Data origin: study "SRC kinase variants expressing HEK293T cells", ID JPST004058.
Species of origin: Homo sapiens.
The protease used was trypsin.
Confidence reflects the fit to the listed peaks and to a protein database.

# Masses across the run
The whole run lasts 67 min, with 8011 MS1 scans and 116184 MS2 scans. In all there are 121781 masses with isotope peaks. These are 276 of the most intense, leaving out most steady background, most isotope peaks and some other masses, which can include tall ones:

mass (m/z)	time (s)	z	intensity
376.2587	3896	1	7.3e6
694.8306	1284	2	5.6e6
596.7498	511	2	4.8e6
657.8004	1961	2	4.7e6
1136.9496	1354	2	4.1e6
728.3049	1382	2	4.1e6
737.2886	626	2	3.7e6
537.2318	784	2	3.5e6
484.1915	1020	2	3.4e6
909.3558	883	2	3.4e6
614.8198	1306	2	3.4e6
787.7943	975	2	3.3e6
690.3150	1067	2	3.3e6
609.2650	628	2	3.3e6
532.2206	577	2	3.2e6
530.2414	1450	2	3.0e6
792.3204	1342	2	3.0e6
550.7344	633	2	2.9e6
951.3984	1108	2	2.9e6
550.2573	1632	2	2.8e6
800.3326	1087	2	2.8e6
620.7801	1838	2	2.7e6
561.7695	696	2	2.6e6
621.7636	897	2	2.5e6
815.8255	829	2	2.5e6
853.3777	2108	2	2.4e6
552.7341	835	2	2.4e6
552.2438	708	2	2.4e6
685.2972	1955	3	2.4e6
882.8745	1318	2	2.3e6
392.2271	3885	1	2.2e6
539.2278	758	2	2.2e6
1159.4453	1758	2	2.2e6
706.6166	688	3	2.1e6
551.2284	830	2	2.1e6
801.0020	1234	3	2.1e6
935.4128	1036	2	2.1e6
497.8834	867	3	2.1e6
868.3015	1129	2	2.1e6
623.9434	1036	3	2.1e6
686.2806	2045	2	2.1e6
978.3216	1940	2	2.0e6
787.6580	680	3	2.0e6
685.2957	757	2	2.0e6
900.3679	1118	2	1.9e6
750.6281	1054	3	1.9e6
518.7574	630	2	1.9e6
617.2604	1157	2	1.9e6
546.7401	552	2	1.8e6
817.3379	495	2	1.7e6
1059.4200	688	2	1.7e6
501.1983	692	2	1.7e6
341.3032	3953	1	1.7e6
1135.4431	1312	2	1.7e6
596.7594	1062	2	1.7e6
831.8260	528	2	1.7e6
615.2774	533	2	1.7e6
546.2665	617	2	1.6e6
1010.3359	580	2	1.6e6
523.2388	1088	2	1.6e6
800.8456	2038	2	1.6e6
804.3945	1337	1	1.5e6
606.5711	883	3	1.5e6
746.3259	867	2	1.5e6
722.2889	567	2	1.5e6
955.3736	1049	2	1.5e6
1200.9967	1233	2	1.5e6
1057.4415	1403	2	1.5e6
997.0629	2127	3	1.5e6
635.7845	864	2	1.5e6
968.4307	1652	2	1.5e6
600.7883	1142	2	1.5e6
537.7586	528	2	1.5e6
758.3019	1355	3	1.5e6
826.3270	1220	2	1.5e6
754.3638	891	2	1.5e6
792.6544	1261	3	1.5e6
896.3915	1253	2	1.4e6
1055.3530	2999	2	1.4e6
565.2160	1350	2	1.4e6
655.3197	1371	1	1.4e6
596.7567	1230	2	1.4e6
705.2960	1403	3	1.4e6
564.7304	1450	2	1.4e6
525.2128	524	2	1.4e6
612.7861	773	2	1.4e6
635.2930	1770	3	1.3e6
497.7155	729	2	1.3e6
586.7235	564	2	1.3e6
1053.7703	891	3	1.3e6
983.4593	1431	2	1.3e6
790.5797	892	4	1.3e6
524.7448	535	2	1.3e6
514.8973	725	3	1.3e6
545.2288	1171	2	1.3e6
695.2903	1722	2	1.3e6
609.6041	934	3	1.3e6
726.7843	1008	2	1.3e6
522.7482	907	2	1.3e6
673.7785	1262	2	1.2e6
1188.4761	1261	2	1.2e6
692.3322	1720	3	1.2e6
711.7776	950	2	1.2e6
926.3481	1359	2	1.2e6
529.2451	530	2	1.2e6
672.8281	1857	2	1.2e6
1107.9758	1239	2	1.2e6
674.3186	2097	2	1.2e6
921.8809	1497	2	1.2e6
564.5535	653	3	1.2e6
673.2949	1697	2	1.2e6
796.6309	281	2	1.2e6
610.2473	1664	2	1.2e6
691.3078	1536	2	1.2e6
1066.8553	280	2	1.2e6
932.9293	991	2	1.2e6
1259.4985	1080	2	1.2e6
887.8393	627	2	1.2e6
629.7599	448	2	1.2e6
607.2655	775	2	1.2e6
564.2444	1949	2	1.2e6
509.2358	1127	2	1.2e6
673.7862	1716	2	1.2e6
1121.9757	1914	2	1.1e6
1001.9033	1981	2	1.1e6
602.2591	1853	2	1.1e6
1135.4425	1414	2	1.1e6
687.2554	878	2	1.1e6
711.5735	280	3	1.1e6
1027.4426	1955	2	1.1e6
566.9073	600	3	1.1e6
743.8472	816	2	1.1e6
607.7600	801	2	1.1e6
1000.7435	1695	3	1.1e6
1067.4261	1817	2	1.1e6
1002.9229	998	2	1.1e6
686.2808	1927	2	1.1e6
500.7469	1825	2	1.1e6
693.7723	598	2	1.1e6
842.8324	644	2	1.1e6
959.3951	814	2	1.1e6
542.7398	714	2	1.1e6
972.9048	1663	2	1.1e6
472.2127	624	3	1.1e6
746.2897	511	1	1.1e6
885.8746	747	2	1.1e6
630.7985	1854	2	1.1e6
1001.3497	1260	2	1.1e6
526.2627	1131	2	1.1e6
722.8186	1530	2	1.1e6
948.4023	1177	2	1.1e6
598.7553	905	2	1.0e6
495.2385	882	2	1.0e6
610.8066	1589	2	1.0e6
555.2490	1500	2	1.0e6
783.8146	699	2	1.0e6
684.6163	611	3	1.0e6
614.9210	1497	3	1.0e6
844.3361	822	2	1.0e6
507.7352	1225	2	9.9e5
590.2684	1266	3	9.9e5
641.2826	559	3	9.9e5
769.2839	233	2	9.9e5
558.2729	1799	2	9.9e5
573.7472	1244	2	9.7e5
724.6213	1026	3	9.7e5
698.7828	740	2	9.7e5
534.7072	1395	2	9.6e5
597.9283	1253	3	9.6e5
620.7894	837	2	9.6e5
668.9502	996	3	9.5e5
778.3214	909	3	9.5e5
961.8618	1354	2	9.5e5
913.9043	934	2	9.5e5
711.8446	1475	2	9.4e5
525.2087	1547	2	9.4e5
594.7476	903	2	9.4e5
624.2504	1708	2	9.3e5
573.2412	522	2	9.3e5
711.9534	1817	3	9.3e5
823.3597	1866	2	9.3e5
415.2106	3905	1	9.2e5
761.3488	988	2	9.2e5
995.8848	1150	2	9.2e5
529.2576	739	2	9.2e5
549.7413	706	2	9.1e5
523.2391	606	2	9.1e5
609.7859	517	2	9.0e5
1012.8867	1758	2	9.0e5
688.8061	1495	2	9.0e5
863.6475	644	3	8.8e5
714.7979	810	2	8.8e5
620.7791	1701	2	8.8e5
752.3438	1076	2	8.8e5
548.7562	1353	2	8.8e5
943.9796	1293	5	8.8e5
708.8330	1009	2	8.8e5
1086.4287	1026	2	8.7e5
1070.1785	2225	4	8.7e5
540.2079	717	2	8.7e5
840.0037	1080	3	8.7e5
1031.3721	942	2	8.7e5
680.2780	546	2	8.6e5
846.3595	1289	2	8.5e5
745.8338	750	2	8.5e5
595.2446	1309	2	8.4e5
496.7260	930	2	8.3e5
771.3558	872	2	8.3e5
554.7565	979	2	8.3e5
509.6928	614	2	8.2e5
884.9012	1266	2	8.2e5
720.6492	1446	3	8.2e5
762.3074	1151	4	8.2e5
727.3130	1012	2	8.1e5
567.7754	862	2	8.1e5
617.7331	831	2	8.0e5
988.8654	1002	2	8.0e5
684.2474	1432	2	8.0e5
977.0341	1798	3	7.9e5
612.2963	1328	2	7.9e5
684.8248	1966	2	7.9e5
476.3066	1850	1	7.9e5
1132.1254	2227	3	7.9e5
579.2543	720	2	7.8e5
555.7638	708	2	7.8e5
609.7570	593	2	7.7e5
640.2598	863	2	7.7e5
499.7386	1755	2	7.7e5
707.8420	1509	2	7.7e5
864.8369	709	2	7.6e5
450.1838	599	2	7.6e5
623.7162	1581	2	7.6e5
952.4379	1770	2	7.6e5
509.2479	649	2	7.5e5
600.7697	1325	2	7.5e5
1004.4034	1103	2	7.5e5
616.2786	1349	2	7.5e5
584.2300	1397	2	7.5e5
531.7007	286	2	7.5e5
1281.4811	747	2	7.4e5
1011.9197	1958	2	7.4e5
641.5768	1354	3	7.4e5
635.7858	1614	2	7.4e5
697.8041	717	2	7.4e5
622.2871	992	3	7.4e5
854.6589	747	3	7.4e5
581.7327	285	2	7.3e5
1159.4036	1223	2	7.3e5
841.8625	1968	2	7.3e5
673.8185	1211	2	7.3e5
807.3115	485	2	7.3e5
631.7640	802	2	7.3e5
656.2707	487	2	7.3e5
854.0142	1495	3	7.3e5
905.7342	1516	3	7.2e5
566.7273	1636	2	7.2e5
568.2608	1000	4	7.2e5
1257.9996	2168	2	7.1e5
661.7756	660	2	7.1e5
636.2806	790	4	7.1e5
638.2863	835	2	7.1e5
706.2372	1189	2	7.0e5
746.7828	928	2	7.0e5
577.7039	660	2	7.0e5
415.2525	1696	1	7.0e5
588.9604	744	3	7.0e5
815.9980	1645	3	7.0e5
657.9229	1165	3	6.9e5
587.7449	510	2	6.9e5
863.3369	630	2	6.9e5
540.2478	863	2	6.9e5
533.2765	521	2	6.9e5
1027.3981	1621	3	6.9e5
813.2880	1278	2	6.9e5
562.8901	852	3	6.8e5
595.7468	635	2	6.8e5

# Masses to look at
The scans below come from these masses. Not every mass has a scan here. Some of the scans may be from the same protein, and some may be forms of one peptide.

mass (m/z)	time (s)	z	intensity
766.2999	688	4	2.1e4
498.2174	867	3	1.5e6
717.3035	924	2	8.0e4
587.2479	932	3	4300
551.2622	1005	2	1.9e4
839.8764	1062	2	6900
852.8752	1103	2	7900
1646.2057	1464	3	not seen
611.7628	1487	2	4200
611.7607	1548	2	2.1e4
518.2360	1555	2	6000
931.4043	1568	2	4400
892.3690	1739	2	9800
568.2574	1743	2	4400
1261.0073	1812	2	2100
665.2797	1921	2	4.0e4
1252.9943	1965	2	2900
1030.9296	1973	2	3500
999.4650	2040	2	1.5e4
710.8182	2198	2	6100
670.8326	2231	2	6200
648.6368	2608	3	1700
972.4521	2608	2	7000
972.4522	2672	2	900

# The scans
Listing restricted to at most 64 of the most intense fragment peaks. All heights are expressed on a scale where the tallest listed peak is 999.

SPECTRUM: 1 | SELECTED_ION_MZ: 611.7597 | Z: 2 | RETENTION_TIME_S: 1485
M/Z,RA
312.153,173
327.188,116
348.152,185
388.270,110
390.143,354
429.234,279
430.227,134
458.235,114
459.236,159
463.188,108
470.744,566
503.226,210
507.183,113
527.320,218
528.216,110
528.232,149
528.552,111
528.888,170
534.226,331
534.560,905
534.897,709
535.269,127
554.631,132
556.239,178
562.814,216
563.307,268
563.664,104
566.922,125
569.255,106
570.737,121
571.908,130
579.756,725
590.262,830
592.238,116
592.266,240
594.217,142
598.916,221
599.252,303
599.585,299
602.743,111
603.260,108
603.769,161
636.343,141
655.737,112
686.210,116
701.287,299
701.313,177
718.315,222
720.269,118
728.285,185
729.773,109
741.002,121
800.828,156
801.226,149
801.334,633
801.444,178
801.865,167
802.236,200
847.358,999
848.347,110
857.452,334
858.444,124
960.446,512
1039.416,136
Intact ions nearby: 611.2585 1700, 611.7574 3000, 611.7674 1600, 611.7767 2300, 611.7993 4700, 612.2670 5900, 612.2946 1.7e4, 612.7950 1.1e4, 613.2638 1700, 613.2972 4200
Fragment annotation: 390.143 [y2]; 503.226 [y3]; 590.262 [y4]; 718.315 [y5]; 847.358 [y6]; 960.446 [y7]; 701.287 [y5-NH3]; 312.153 [b3-CH4SO]; 569.255 [b5-CH4SO]; 579.756 [prec-CH4SO^2]; 602.743 [prec-H2O^2]
Rank 1: M(ox)DIEQSLY(ph)K - very high, 99%

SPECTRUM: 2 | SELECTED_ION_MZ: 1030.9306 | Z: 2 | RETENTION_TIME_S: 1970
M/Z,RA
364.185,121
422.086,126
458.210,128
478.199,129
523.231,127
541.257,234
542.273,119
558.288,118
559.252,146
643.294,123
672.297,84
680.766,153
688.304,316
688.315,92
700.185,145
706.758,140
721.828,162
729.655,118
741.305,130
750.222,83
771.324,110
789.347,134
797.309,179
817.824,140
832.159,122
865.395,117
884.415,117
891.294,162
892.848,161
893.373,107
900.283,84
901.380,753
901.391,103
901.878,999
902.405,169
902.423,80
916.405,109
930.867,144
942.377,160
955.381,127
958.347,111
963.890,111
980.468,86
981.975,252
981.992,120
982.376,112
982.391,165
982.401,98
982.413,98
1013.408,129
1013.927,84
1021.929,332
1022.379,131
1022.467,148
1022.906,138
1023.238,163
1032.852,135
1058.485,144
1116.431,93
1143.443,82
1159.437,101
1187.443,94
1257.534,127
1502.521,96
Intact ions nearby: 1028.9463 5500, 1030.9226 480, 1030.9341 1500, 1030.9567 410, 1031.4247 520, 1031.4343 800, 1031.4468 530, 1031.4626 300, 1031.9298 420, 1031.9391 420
Fragment annotation: 558.288 [y4]; 916.405 [y7]; 1159.437 [y8]; 901.380 [y14^2]; 458.210 [b4]; 559.252 [b5]; 688.304 [b6]; 789.347 [b7]; 902.423 [b8]; 541.257 [y4-NH3]; 771.324 [b7-H2O]; 884.415 [b8-H2O]; 1021.929 [prec-H2O^2]; 901.878 [y14^2+i]
Rank 1: VC(cam)PTTETIY(ph)NDEFYTK - very high, 99%

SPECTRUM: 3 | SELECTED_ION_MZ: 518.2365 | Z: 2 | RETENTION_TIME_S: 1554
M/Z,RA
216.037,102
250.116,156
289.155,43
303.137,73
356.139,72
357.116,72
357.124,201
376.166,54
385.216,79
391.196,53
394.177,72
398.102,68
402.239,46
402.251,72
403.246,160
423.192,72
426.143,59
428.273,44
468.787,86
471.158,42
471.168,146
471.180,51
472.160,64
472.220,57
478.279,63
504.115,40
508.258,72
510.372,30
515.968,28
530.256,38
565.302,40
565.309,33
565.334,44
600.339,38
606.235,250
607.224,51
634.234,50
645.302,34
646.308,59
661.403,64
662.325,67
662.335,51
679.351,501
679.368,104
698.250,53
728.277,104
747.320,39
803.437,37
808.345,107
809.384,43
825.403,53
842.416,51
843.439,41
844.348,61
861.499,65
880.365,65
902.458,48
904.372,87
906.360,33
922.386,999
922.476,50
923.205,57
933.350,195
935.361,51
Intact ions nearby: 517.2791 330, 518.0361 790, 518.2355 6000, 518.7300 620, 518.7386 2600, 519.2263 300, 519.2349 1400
Fragment annotation: 402.251 [y3]; 565.309 [y4]; 679.351 [y5]; 922.386 [y6]; 357.124 [b2]; 471.168 [b3]; 634.234 [b4]; 747.320 [b5]; 385.216 [y3-NH3]; 662.325 [y5-NH3]; 844.348 [b6-NH3]; 606.235 [a4]
Rank 1: IY(ph)NYLNR - very high, 99%

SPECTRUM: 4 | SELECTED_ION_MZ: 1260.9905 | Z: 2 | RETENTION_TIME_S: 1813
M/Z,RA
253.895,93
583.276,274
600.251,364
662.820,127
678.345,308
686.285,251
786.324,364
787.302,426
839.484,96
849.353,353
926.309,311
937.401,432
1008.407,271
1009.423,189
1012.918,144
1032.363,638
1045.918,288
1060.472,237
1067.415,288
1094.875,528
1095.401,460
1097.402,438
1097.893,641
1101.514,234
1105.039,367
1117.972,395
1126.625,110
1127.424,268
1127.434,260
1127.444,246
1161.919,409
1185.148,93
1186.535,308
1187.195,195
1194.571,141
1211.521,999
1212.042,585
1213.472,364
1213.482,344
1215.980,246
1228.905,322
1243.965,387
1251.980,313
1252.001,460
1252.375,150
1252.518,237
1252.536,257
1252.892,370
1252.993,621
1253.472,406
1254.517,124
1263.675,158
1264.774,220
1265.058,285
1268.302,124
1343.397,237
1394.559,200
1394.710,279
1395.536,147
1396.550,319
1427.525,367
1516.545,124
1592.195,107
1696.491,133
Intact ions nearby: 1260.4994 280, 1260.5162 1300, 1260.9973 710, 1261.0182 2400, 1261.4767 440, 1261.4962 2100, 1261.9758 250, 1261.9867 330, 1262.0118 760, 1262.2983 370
Fragment annotation: 600.251 [y4]; 786.324 [y6]; 1127.434 [y9]; 1427.525 [y12]; 686.285 [b5]; 849.353 [b6]; 1394.559 [b12]; 1095.401 [y18-H2O^2]; 1251.980 [prec-H2O^2]
Rank 1: TVIEY(ph)YSASNGEPDEDAYDM(ox)R - high, 85% or other - very low, 15%

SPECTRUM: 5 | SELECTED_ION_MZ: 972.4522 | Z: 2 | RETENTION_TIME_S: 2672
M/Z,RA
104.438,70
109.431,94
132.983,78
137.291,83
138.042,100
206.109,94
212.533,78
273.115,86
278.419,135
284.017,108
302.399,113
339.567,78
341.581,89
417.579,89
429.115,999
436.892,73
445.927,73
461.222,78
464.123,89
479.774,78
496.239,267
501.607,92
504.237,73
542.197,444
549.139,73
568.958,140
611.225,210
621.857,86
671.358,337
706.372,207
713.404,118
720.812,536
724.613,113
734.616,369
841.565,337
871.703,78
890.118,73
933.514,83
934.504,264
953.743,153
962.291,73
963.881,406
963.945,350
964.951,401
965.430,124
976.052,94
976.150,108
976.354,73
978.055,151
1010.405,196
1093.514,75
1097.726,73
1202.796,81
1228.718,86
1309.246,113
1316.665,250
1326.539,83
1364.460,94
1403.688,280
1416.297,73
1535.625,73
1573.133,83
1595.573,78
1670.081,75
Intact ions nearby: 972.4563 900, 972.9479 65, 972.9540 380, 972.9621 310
Fragment annotation: 496.239 [y4]; 706.372 [y6]; 429.115 [b3]; 542.197 [b4]; 1010.405 [b8]; 611.225 [b5-H2O]; 963.945 [prec-NH3^2]
Rank 1: GQY(ph)ISPFHDIPIYADK - high, 90%

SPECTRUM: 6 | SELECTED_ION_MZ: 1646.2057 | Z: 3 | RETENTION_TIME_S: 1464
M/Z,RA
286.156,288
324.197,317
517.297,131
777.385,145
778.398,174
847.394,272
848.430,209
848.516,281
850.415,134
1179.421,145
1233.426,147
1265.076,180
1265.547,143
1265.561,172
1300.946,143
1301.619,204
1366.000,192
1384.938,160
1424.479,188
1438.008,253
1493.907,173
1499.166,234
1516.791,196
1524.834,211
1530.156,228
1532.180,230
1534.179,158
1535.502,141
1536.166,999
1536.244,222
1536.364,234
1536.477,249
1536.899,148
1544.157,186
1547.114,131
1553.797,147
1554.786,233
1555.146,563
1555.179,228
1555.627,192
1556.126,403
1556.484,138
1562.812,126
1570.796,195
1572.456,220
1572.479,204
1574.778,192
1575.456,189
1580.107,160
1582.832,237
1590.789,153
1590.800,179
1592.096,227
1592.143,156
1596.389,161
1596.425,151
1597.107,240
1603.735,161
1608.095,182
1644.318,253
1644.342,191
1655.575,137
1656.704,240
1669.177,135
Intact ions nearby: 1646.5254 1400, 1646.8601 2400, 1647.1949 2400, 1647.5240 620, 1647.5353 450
Fragment annotation: none
Rank 1: no reliable match

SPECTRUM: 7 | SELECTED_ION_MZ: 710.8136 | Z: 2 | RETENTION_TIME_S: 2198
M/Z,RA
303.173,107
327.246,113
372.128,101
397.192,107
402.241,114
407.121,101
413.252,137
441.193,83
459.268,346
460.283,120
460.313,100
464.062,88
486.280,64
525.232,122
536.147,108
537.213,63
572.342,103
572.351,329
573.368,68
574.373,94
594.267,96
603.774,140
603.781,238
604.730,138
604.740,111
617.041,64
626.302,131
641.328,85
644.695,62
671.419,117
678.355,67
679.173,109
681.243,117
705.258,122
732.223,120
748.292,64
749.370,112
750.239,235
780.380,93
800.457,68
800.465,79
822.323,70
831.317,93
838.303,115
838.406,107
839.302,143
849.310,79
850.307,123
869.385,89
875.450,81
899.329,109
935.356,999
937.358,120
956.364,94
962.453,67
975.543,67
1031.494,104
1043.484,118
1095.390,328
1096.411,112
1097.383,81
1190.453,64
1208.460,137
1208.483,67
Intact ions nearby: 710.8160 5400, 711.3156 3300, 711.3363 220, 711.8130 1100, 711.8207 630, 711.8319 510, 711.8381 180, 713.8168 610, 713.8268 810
Fragment annotation: 537.213 [y3]; 838.303 [y6]; 935.356 [y7]; 1095.390 [y8]; 1208.460 [y9]; 604.740 [y9^2]; 486.280 [b4]; 1031.494 [b9]; 705.258 [y5-H2O]; 1190.453 [y9-H2O]
Rank 1: LVIC(cam)PDEGFY(ph)K - very high, 99%

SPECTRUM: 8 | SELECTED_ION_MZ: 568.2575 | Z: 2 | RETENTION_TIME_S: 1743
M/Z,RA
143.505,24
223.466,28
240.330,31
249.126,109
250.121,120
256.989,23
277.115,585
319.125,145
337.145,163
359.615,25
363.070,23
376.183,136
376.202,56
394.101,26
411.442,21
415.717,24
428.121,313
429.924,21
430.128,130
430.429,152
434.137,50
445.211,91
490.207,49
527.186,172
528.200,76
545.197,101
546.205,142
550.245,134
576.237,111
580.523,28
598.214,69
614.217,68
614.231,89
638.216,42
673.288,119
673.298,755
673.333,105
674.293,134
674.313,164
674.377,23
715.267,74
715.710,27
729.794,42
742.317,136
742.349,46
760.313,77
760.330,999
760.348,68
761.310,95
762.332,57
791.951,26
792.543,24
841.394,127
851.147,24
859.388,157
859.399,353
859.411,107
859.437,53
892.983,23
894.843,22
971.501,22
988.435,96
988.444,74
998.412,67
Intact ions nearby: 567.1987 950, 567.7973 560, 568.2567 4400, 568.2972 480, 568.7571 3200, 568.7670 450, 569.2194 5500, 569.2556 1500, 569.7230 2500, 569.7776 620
Fragment annotation: 576.237 [y4]; 673.298 [y5]; 760.330 [y6]; 859.399 [y7]; 988.435 [y8]; 277.115 [b2]; 376.183 [b3]; 742.317 [y6-H2O]; 841.394 [y7-H2O]; 445.211 [b4-H2O]; 249.126 [a2]; 428.121 [int. PSY(ph)]; 527.186 [int. PSY(ph)V]
Rank 1: FEVSPSY(ph)VK - very high, 99%

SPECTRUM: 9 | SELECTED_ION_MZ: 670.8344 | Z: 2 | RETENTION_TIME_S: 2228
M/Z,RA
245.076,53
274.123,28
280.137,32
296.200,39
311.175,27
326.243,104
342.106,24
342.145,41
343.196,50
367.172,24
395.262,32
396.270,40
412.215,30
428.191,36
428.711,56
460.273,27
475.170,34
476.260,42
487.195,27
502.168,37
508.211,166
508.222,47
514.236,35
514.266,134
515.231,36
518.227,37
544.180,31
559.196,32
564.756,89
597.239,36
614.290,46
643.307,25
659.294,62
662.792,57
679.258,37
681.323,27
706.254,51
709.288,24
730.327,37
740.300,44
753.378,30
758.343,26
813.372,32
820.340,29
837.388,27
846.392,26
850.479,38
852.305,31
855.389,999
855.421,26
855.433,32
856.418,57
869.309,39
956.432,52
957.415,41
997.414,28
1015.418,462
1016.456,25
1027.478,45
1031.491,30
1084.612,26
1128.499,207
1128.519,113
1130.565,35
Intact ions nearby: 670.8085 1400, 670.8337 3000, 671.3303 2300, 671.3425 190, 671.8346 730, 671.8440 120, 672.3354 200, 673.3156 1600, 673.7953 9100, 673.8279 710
Relative to scan 7, this peptide measures about 79.96 Da lighter. Recurring here: scan 7's b9. Shifted by that mass, divided by the ion's charge: scan 7's y6 to 758.343, y7 to 855.389, y8 to 1015.418, y9 to 1128.499, y9^2 to 564.756.
Fragment annotation: 514.266 [y4]; 643.307 [y5]; 758.343 [y6]; 855.389 [y7]; 428.191 [y7^2]; 1015.418 [y8]; 508.211 [y8^2]; 1128.499 [y9]; 564.756 [y9^2]; 614.290 [y10^2]; 326.243 [b3]; 1031.491 [b9]; 837.388 [y7-H2O]; 997.414 [y8-H2O]; 245.076 [int. DE]; 274.123 [int. IC(cam)]; 709.288 [int. PDEGFY]
Rank 1: LVIC(cam)PDEGFYK - very high, 99%

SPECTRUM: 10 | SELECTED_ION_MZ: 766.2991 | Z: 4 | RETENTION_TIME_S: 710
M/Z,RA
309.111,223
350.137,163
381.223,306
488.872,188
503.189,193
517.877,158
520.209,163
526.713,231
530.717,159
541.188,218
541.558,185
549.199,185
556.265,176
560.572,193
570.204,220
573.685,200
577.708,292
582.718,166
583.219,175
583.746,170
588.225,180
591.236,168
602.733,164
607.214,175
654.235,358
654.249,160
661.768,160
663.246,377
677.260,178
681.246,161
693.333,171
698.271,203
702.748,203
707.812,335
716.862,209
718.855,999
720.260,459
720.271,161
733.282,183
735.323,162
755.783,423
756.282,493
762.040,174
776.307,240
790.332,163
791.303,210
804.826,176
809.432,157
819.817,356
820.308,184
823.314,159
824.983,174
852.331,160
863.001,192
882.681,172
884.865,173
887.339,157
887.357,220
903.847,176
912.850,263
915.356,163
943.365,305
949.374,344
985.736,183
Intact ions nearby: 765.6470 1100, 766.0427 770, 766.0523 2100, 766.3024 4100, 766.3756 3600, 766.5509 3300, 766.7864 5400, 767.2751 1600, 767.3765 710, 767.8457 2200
Fragment annotation: none
Rank 1: no confident match

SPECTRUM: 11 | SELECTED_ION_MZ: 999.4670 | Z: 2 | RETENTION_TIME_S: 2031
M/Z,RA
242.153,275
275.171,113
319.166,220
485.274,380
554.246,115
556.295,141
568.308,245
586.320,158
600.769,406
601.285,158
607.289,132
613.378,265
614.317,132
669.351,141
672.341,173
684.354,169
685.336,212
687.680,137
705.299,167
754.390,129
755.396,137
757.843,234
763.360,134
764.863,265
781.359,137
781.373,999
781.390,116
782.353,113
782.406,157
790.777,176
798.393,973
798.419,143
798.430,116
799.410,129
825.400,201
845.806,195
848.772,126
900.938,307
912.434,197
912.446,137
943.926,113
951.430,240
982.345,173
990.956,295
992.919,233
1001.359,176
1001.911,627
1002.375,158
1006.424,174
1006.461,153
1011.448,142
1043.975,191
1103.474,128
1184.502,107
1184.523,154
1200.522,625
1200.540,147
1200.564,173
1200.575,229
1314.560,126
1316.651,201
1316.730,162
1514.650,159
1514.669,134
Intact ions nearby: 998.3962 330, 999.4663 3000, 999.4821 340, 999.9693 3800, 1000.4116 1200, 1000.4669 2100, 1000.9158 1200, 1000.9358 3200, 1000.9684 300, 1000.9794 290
Fragment annotation: 705.299 [y5]; 1006.424 [y8]; 1103.474 [y9]; 1200.522 [y10]; 600.769 [y10^2]; 1314.560 [y11]; 1514.650 [y13]; 757.843 [y13^2]; 242.153 [b2]; 684.354 [b6]; 798.393 [b7]; 781.373 [b7-NH3]; 990.956 [prec-NH3^2]
Rank 1: LQELEANPPSDVY(ph)LSSR - high, 90%

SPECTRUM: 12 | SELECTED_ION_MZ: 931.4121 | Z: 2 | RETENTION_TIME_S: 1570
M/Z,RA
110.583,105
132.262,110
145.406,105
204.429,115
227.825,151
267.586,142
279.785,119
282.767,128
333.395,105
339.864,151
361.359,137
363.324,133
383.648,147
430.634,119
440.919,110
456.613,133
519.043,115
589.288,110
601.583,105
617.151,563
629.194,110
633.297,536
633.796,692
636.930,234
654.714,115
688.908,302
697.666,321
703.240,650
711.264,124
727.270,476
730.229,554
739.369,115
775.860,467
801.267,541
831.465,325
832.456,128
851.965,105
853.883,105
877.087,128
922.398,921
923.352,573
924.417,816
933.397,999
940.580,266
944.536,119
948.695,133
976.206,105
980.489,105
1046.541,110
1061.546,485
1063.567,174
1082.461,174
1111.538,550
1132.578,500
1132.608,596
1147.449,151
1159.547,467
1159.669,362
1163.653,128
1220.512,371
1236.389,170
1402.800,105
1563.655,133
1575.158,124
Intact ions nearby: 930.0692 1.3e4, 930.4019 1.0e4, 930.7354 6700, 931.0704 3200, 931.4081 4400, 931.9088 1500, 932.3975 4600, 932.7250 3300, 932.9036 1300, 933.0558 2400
Fragment annotation: 831.465 [y7]; 1061.546 [y9]; 1132.578 [y10]; 617.151 [b4]; 730.229 [b5]; 801.267 [b6]; 922.398 [prec-H2O^2]
Rank 1: EY(ph)DELAETQGKLEEK - high, 90%

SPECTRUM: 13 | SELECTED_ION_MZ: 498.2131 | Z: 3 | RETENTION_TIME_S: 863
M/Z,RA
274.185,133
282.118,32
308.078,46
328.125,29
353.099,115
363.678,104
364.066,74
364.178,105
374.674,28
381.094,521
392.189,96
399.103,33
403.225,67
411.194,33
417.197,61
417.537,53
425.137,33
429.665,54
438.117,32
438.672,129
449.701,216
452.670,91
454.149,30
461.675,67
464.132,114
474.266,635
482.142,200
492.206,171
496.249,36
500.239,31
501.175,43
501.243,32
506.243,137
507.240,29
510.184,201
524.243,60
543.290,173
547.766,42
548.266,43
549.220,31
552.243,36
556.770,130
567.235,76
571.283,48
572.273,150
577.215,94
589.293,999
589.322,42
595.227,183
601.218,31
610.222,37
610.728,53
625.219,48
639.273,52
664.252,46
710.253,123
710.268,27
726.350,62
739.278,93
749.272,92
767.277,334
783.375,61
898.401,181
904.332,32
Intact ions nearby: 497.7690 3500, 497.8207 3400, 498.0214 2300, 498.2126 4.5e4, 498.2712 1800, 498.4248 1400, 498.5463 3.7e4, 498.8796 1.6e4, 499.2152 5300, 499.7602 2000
Fragment annotation: 403.225 [y3]; 474.266 [y4]; 589.293 [y5]; 904.332 [b8]; 452.670 [b8^2]; 510.184 [b9^2]; 595.227 [b11^2]; 571.283 [y5-H2O]; 572.273 [y5-NH3]; 501.175 [b9-H2O^2]; 492.206 [prec-H2O^3]
Rank 1: C(cam)C(cam)KGGPDEDAVER - high, 85% or other - very low, 15%

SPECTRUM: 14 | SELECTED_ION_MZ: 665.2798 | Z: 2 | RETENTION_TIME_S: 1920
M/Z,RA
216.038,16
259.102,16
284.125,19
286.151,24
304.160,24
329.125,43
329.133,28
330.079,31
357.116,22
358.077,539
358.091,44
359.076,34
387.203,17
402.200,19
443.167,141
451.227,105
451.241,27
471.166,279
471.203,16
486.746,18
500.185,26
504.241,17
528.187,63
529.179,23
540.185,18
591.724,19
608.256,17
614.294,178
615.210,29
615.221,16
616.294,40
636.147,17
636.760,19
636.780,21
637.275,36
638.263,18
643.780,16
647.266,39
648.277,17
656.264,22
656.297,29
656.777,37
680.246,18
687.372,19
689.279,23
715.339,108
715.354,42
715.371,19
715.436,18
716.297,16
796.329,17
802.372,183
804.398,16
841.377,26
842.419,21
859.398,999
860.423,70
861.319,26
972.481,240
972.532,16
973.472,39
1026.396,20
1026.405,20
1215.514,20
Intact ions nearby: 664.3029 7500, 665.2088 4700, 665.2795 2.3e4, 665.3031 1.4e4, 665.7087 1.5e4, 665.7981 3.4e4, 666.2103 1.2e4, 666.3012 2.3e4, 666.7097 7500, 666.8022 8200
Fragment annotation: 304.160 [y2]; 451.227 [y3]; 614.294 [y4]; 715.339 [y5]; 802.372 [y6]; 859.398 [y7]; 972.481 [y8]; 486.746 [y8^2]; 1215.514 [y9]; 608.256 [y9^2]; 636.760 [y10^2]; 358.077 [b3]; 471.166 [b4]; 528.187 [b5]; 615.221 [b6]; 1026.396 [b9]; 286.151 [y2-H2O]; 841.377 [y7-H2O]; 861.319 [b8-H2O]; 330.079 [a3]; 443.167 [a4]; 616.294 [prec-H3PO4^2]; 656.264 [prec-H2O^2]; 656.777 [prec-NH3^2]
Rank 1: GGY(ph)IGSTYFER - very high, 99%

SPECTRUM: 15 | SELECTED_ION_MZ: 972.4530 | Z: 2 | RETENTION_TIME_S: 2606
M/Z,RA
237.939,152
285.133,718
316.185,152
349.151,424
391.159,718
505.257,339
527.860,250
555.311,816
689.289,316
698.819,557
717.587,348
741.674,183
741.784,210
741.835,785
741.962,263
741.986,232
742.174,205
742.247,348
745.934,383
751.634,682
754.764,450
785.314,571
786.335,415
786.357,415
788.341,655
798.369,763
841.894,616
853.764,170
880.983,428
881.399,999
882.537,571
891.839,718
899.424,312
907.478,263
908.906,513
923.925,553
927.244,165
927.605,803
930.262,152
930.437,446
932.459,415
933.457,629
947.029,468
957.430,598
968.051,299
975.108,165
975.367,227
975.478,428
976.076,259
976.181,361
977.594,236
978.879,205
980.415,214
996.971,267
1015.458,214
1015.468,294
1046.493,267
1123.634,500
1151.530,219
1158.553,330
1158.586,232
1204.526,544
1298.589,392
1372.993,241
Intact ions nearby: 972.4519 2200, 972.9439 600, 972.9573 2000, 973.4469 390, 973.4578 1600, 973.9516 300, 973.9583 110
Fragment annotation: 689.289 [y5]; 786.335 [y6]; 899.424 [y7]; 1151.530 [y9]; 1298.589 [y10]; 741.835 [y12^2]; 798.369 [y13^2]; 349.151 [b3]; 930.437 [b8]; 1158.553 [b10]; 841.894 [b14^2]; 881.399 [y7-H2O]
Rank 1: GQYISPFHDIPIY(ph)ADK - very high, 98%

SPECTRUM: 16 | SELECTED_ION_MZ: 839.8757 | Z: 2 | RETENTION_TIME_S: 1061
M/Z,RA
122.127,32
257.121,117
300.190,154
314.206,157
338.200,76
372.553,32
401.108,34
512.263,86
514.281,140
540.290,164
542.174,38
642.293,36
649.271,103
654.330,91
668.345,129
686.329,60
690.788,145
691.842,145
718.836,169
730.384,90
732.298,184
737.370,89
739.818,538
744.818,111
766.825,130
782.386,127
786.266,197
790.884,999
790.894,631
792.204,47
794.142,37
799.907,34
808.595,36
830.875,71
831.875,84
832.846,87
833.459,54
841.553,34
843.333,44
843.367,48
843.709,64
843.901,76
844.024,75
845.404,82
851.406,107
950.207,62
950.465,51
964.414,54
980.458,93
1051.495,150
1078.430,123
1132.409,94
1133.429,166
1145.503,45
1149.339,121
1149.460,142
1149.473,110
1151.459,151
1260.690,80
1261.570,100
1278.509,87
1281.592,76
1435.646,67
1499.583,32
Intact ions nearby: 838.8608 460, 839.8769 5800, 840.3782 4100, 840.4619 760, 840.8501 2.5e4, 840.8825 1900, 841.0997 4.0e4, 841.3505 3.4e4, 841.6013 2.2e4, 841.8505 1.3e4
Fragment annotation: 540.290 [y4]; 668.345 [y5]; 1078.430 [y8]; 1149.473 [y9]; 1278.509 [y10]; 739.818 [y12^2]; 300.190 [b3]; 766.825 [b13^2]; 737.370 [y6-H3PO4]; 851.406 [y7-H3PO4]; 980.458 [y8-H3PO4]; 1051.495 [y9-H3PO4]; 1281.592 [y11-H3PO4]; 512.263 [b5-H2O]; 790.884 [prec-H3PO4^2]; 830.875 [prec-H2O^2]; 314.206 [int. LVT]
Rank 1: SLVTEAENS(ph)QHQQK - very high, 99%

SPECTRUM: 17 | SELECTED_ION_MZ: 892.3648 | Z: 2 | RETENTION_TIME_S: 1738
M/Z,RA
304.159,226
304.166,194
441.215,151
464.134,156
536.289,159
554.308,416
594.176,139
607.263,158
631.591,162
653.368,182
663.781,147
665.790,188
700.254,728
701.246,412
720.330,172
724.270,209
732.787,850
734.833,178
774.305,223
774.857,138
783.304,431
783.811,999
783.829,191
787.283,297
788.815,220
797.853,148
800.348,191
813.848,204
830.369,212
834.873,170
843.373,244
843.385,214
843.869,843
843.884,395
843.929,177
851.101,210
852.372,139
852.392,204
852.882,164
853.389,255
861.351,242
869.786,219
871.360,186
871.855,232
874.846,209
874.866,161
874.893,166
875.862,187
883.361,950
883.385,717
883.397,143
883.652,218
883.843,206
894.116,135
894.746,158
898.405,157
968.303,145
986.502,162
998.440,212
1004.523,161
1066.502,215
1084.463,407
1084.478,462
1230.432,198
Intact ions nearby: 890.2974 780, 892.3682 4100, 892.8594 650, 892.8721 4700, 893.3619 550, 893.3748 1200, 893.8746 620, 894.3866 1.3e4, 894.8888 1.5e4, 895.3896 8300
Fragment annotation: 304.159 [y2]; 441.215 [y3]; 554.308 [y4]; 653.368 [y5]; 1084.478 [y8]; 732.787 [y10^2]; 783.304 [y11^2]; 700.254 [b5]; 787.283 [b6]; 1230.432 [b9]; 536.289 [y4-H2O]; 724.270 [y10-NH3^2]; 774.305 [y11-H2O^2]; 843.373 [prec-H3PO4^2]; 883.361 [prec-H2O^2]; 883.843 [prec-NH3^2]
Rank 1: AFTHY(ph)STY(ph)VLHER - moderate, 75% or AFTHY(ph)ST(ph)YVLHER - very low, 10% or AFTHY(ph)S(ph)TYVLHER - very low, 10%

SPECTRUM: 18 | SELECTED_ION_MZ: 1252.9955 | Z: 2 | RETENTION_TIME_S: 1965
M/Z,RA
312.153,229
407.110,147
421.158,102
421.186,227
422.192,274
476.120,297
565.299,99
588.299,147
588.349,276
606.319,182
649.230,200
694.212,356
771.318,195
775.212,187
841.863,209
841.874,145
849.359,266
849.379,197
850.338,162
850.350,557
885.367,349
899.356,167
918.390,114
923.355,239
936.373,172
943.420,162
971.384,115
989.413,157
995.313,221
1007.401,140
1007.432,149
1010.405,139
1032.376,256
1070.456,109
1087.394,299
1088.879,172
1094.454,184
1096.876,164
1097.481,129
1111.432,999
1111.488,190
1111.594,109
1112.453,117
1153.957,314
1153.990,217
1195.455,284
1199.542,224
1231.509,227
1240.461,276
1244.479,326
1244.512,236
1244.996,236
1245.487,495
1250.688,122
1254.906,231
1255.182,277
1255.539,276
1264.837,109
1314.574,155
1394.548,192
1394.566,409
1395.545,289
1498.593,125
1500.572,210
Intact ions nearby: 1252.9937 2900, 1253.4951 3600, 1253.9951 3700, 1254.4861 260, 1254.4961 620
Relative to scan 4, the neutral mass is about 15.99 Da lighter. Recurring here: scan 4's b6 and b12. Shifted by that mass: scan 4's y9 to 1111.432.
Fragment annotation: 421.186 [y3]; 899.356 [y7]; 1111.432 [y9]; 1240.461 [y10]; 1498.593 [y13]; 606.319 [b5]; 849.359 [b6]; 936.373 [b7]; 1007.401 [b8]; 1094.454 [b9]; 1394.548 [b12]; 1087.394 [y18-H2O^2]; 588.299 [b5-H2O]; 989.413 [b8-H2O]; 1244.479 [prec-NH3^2]; 649.230 [int. IEYY(ph)]; 1395.545 [b12+i]
Rank 1: TVIEYY(ph)SASNGEPDEDAYDMR - moderate, 80% or other - very low, 20%

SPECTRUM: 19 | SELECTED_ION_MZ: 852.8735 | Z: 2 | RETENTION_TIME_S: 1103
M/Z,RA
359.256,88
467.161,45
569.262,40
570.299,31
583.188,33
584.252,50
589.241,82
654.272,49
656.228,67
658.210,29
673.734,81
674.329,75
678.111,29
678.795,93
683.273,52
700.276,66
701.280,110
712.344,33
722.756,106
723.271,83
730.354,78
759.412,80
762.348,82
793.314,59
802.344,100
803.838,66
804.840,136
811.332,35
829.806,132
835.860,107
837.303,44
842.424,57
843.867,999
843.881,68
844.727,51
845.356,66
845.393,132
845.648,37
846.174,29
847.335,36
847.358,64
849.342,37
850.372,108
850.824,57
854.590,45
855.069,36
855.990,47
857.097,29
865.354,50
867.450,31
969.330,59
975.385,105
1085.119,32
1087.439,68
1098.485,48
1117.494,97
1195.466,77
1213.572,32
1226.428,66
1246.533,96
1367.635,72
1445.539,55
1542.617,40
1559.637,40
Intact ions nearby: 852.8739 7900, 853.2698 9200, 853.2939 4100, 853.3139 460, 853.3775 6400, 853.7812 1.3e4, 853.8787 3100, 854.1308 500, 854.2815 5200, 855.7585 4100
Fragment annotation: 730.354 [y5]; 589.241 [b5]; 847.335 [b7]; 975.385 [b8]; 673.734 [b10^2]; 1445.539 [b11]; 723.271 [b11^2]; 1098.485 [y8-H2O]; 700.276 [b6-H2O]; 843.867 [prec-H2O^2]
Rank 1: EKSDEEEQQY(ph)VIK - high, 90%

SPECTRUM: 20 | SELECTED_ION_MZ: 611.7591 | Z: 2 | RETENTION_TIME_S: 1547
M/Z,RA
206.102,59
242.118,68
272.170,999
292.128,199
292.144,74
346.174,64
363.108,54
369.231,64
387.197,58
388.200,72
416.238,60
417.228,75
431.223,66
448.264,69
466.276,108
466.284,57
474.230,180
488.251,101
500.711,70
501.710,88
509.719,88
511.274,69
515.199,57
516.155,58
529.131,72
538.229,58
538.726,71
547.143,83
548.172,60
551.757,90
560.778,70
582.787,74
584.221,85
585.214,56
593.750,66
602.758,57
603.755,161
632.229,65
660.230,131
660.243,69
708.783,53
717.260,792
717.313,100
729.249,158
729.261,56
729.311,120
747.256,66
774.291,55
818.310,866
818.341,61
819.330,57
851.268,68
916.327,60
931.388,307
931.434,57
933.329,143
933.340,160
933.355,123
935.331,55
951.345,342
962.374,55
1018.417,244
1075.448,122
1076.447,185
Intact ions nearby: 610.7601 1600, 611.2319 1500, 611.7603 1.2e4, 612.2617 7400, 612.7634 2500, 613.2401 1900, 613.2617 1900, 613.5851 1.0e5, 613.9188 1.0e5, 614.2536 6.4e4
Fragment annotation: 272.170 [y2]; 387.197 [y3]; 474.230 [y4]; 717.260 [y5]; 818.310 [y6]; 931.388 [y7]; 1018.417 [y8]; 509.719 [y8^2]; 1075.448 [y9]; 538.229 [y9^2]; 292.128 [b3]; 951.345 [b8]; 500.711 [y8-H2O^2]; 488.251 [b5-H2O]; 933.340 [b8-H2O]; 602.758 [prec-H2O^2]; 547.143 [int. TY(ph)SD]; 538.726 [y9^2+i]
Rank 1: FGSLTY(ph)SDPR - very high, 99%

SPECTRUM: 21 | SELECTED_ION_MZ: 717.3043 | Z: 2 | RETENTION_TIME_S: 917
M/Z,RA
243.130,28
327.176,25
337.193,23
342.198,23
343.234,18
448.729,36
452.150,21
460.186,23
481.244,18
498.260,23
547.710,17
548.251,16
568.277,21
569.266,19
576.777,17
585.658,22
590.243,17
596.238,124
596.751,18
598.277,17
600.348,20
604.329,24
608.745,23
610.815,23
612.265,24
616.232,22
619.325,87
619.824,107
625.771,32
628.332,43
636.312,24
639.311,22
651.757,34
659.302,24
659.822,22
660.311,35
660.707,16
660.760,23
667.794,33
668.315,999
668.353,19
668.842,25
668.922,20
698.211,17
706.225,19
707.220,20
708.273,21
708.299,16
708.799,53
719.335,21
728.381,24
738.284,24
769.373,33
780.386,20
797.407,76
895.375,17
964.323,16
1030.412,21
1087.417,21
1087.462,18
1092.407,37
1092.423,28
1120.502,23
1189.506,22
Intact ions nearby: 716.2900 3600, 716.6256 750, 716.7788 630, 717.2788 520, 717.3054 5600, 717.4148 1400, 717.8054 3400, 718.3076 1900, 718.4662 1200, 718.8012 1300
Fragment annotation: 706.225 [y5]; 964.323 [y7]; 1092.407 [y8]; 596.238 [y9^2]; 660.760 [y10^2]; 243.130 [b2]; 342.198 [b3]; 728.381 [b6]; 895.375 [b7]; 1120.502 [b9]; 651.757 [y10-H2O^2]; 797.407 [b7-H3PO4]; 1189.506 [b10-H3PO4]; 668.315 [prec-H3PO4^2]; 708.299 [prec-H2O^2]; 708.799 [prec-NH3^2]
Rank 1: IEVKEES(ph)PQS(ph)K - very high, 99%

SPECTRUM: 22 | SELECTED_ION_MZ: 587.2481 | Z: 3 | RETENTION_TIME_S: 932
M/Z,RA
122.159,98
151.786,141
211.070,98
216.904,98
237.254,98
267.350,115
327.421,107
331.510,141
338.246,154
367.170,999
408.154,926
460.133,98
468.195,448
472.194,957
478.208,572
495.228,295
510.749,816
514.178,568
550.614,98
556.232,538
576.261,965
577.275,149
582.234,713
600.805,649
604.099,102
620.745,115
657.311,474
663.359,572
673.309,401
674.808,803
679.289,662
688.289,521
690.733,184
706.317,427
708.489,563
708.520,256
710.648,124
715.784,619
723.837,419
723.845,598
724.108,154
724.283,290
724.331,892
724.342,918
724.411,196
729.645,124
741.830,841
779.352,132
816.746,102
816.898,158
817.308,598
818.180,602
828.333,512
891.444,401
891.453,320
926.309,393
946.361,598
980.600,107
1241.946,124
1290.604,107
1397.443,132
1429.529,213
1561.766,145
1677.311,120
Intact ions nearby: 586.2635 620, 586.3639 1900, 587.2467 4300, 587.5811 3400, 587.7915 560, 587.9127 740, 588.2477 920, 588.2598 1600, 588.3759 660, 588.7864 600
Fragment annotation: 478.208 [y4]; 577.275 [y5]; 706.317 [y6]; 891.444 [y8]; 510.749 [y9^2]; 926.309 [b8]; 723.837 [y13-H2O^2]; 724.331 [y13-NH3^2]; 828.333 [b8-H3PO4]
Rank 1: S(ph)QVSEEEGKEVESDK - low, 60% or SQVS(ph)EEEGKEVESDK - very low, 30%

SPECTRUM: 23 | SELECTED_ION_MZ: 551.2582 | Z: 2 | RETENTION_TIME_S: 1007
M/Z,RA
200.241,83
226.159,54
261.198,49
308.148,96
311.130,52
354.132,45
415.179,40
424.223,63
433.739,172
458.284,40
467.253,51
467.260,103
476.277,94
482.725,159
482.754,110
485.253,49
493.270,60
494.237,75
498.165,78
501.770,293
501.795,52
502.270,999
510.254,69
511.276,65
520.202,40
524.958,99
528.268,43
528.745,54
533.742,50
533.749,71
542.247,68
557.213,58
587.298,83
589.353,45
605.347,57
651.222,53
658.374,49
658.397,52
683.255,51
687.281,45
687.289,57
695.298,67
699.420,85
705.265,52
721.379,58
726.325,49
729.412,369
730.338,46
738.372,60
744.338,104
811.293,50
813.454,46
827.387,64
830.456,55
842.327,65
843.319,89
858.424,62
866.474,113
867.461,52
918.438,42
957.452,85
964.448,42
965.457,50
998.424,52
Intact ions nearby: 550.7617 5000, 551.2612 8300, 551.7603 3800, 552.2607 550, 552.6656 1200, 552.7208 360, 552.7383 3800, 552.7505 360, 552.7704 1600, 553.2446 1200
Fragment annotation: 476.277 [y4]; 589.353 [y5]; 827.387 [y7]; 964.448 [y8]; 482.725 [y8^2]; 842.327 [b7]; 658.374 [y6-H3PO4]; 729.412 [y7-H3PO4]; 866.474 [y8-H3PO4]; 433.739 [y8-H3PO4^2]; 415.179 [b4-H3PO4]; 528.268 [b5-H3PO4]; 308.148 [b6-H3PO4^2]; 744.338 [b7-H3PO4]; 502.270 [prec-H3PO4^2]; 542.247 [prec-H2O^2]; 965.457 [y8+i]
Rank 1: HHAS(ph)ISELK - high, 95%

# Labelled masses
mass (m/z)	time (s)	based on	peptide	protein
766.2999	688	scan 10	unlabelled	-
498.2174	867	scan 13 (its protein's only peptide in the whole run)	C(cam)C(cam)KGGPDEDAVER	IQCF3 (rests on one peptide)
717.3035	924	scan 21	IEVKEES(ph)PQS(ph)K	EPB41
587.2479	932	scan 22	S(ph)QVSEEEGKEVESDK (site uncertain)	EPB41
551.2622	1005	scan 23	HHAS(ph)ISELK	EPB41
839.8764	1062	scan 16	SLVTEAENS(ph)QHQQK	EPB41
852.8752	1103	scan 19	EKSDEEEQQY(ph)VIK	ZNF451
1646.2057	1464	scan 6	unlabelled	-
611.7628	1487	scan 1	M(ox)DIEQSLY(ph)K	SMARCA1
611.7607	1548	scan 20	FGSLTY(ph)SDPR	WDR59
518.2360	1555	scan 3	IY(ph)NYLNR	ZNF451
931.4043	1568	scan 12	EY(ph)DELAETQGKLEEK	KDM1A
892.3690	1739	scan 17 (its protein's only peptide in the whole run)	AFTHY(ph)STY(ph)VLHER (site uncertain)	ZNF460 (rests on one peptide)
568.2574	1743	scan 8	FEVSPSY(ph)VK	SMARCA1
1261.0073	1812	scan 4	TVIEY(ph)YSASNGEPDEDAYDM(ox)R	NAA20
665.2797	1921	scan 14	GGY(ph)IGSTYFER	UBE2M
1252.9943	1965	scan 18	TVIEYY(ph)SASNGEPDEDAYDMR (uncertain)	NAA20, if the peptide is right
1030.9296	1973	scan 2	VC(cam)PTTETIY(ph)NDEFYTK	UBA6
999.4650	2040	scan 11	LQELEANPPSDVY(ph)LSSR	KDM1A
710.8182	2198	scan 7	LVIC(cam)PDEGFY(ph)K	UBE2M
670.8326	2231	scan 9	LVIC(cam)PDEGFYK	UBE2M
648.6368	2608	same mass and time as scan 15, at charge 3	GQYISPFHDIPIY(ph)ADK	PPA1
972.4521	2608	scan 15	GQYISPFHDIPIY(ph)ADK	PPA1
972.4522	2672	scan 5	GQY(ph)ISPFHDIPIYADK	PPA1

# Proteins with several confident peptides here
- Scans 1 and 8: 2 peptides of SWI/SNF-related matrix-associated actin-dependent regulator of chromatin subfamily A member 1 (SMARCA1, P28370). These scans cover residues 171-179 and 708-716 of its 1042 residues.
- Scans 3 and 19: 2 peptides of E3 SUMO-protein ligase ZNF451 (ZNF451, Q9Y4E5). These scans cover residues 778-790 and 931-937 of its 1061 residues.
- Scans 7, 9 and 14: 2 peptides of NEDD8-conjugating enzyme Ubc12 (UBE2M, P61081). These scans cover residues 62-72 and 170-180 of its 183 residues.
- Scans 11 and 12: 2 peptides of Lysine-specific histone demethylase 1A (KDM1A, O60341). These scans cover residues 493-524 of its 852 residues.
- Scans 16, 21, 22 and 23: 4 peptides of Protein 4.1 (EPB41, P11171). These scans cover residues 6-19, 92-106, 182-192 and 681-689 of its 864 residues.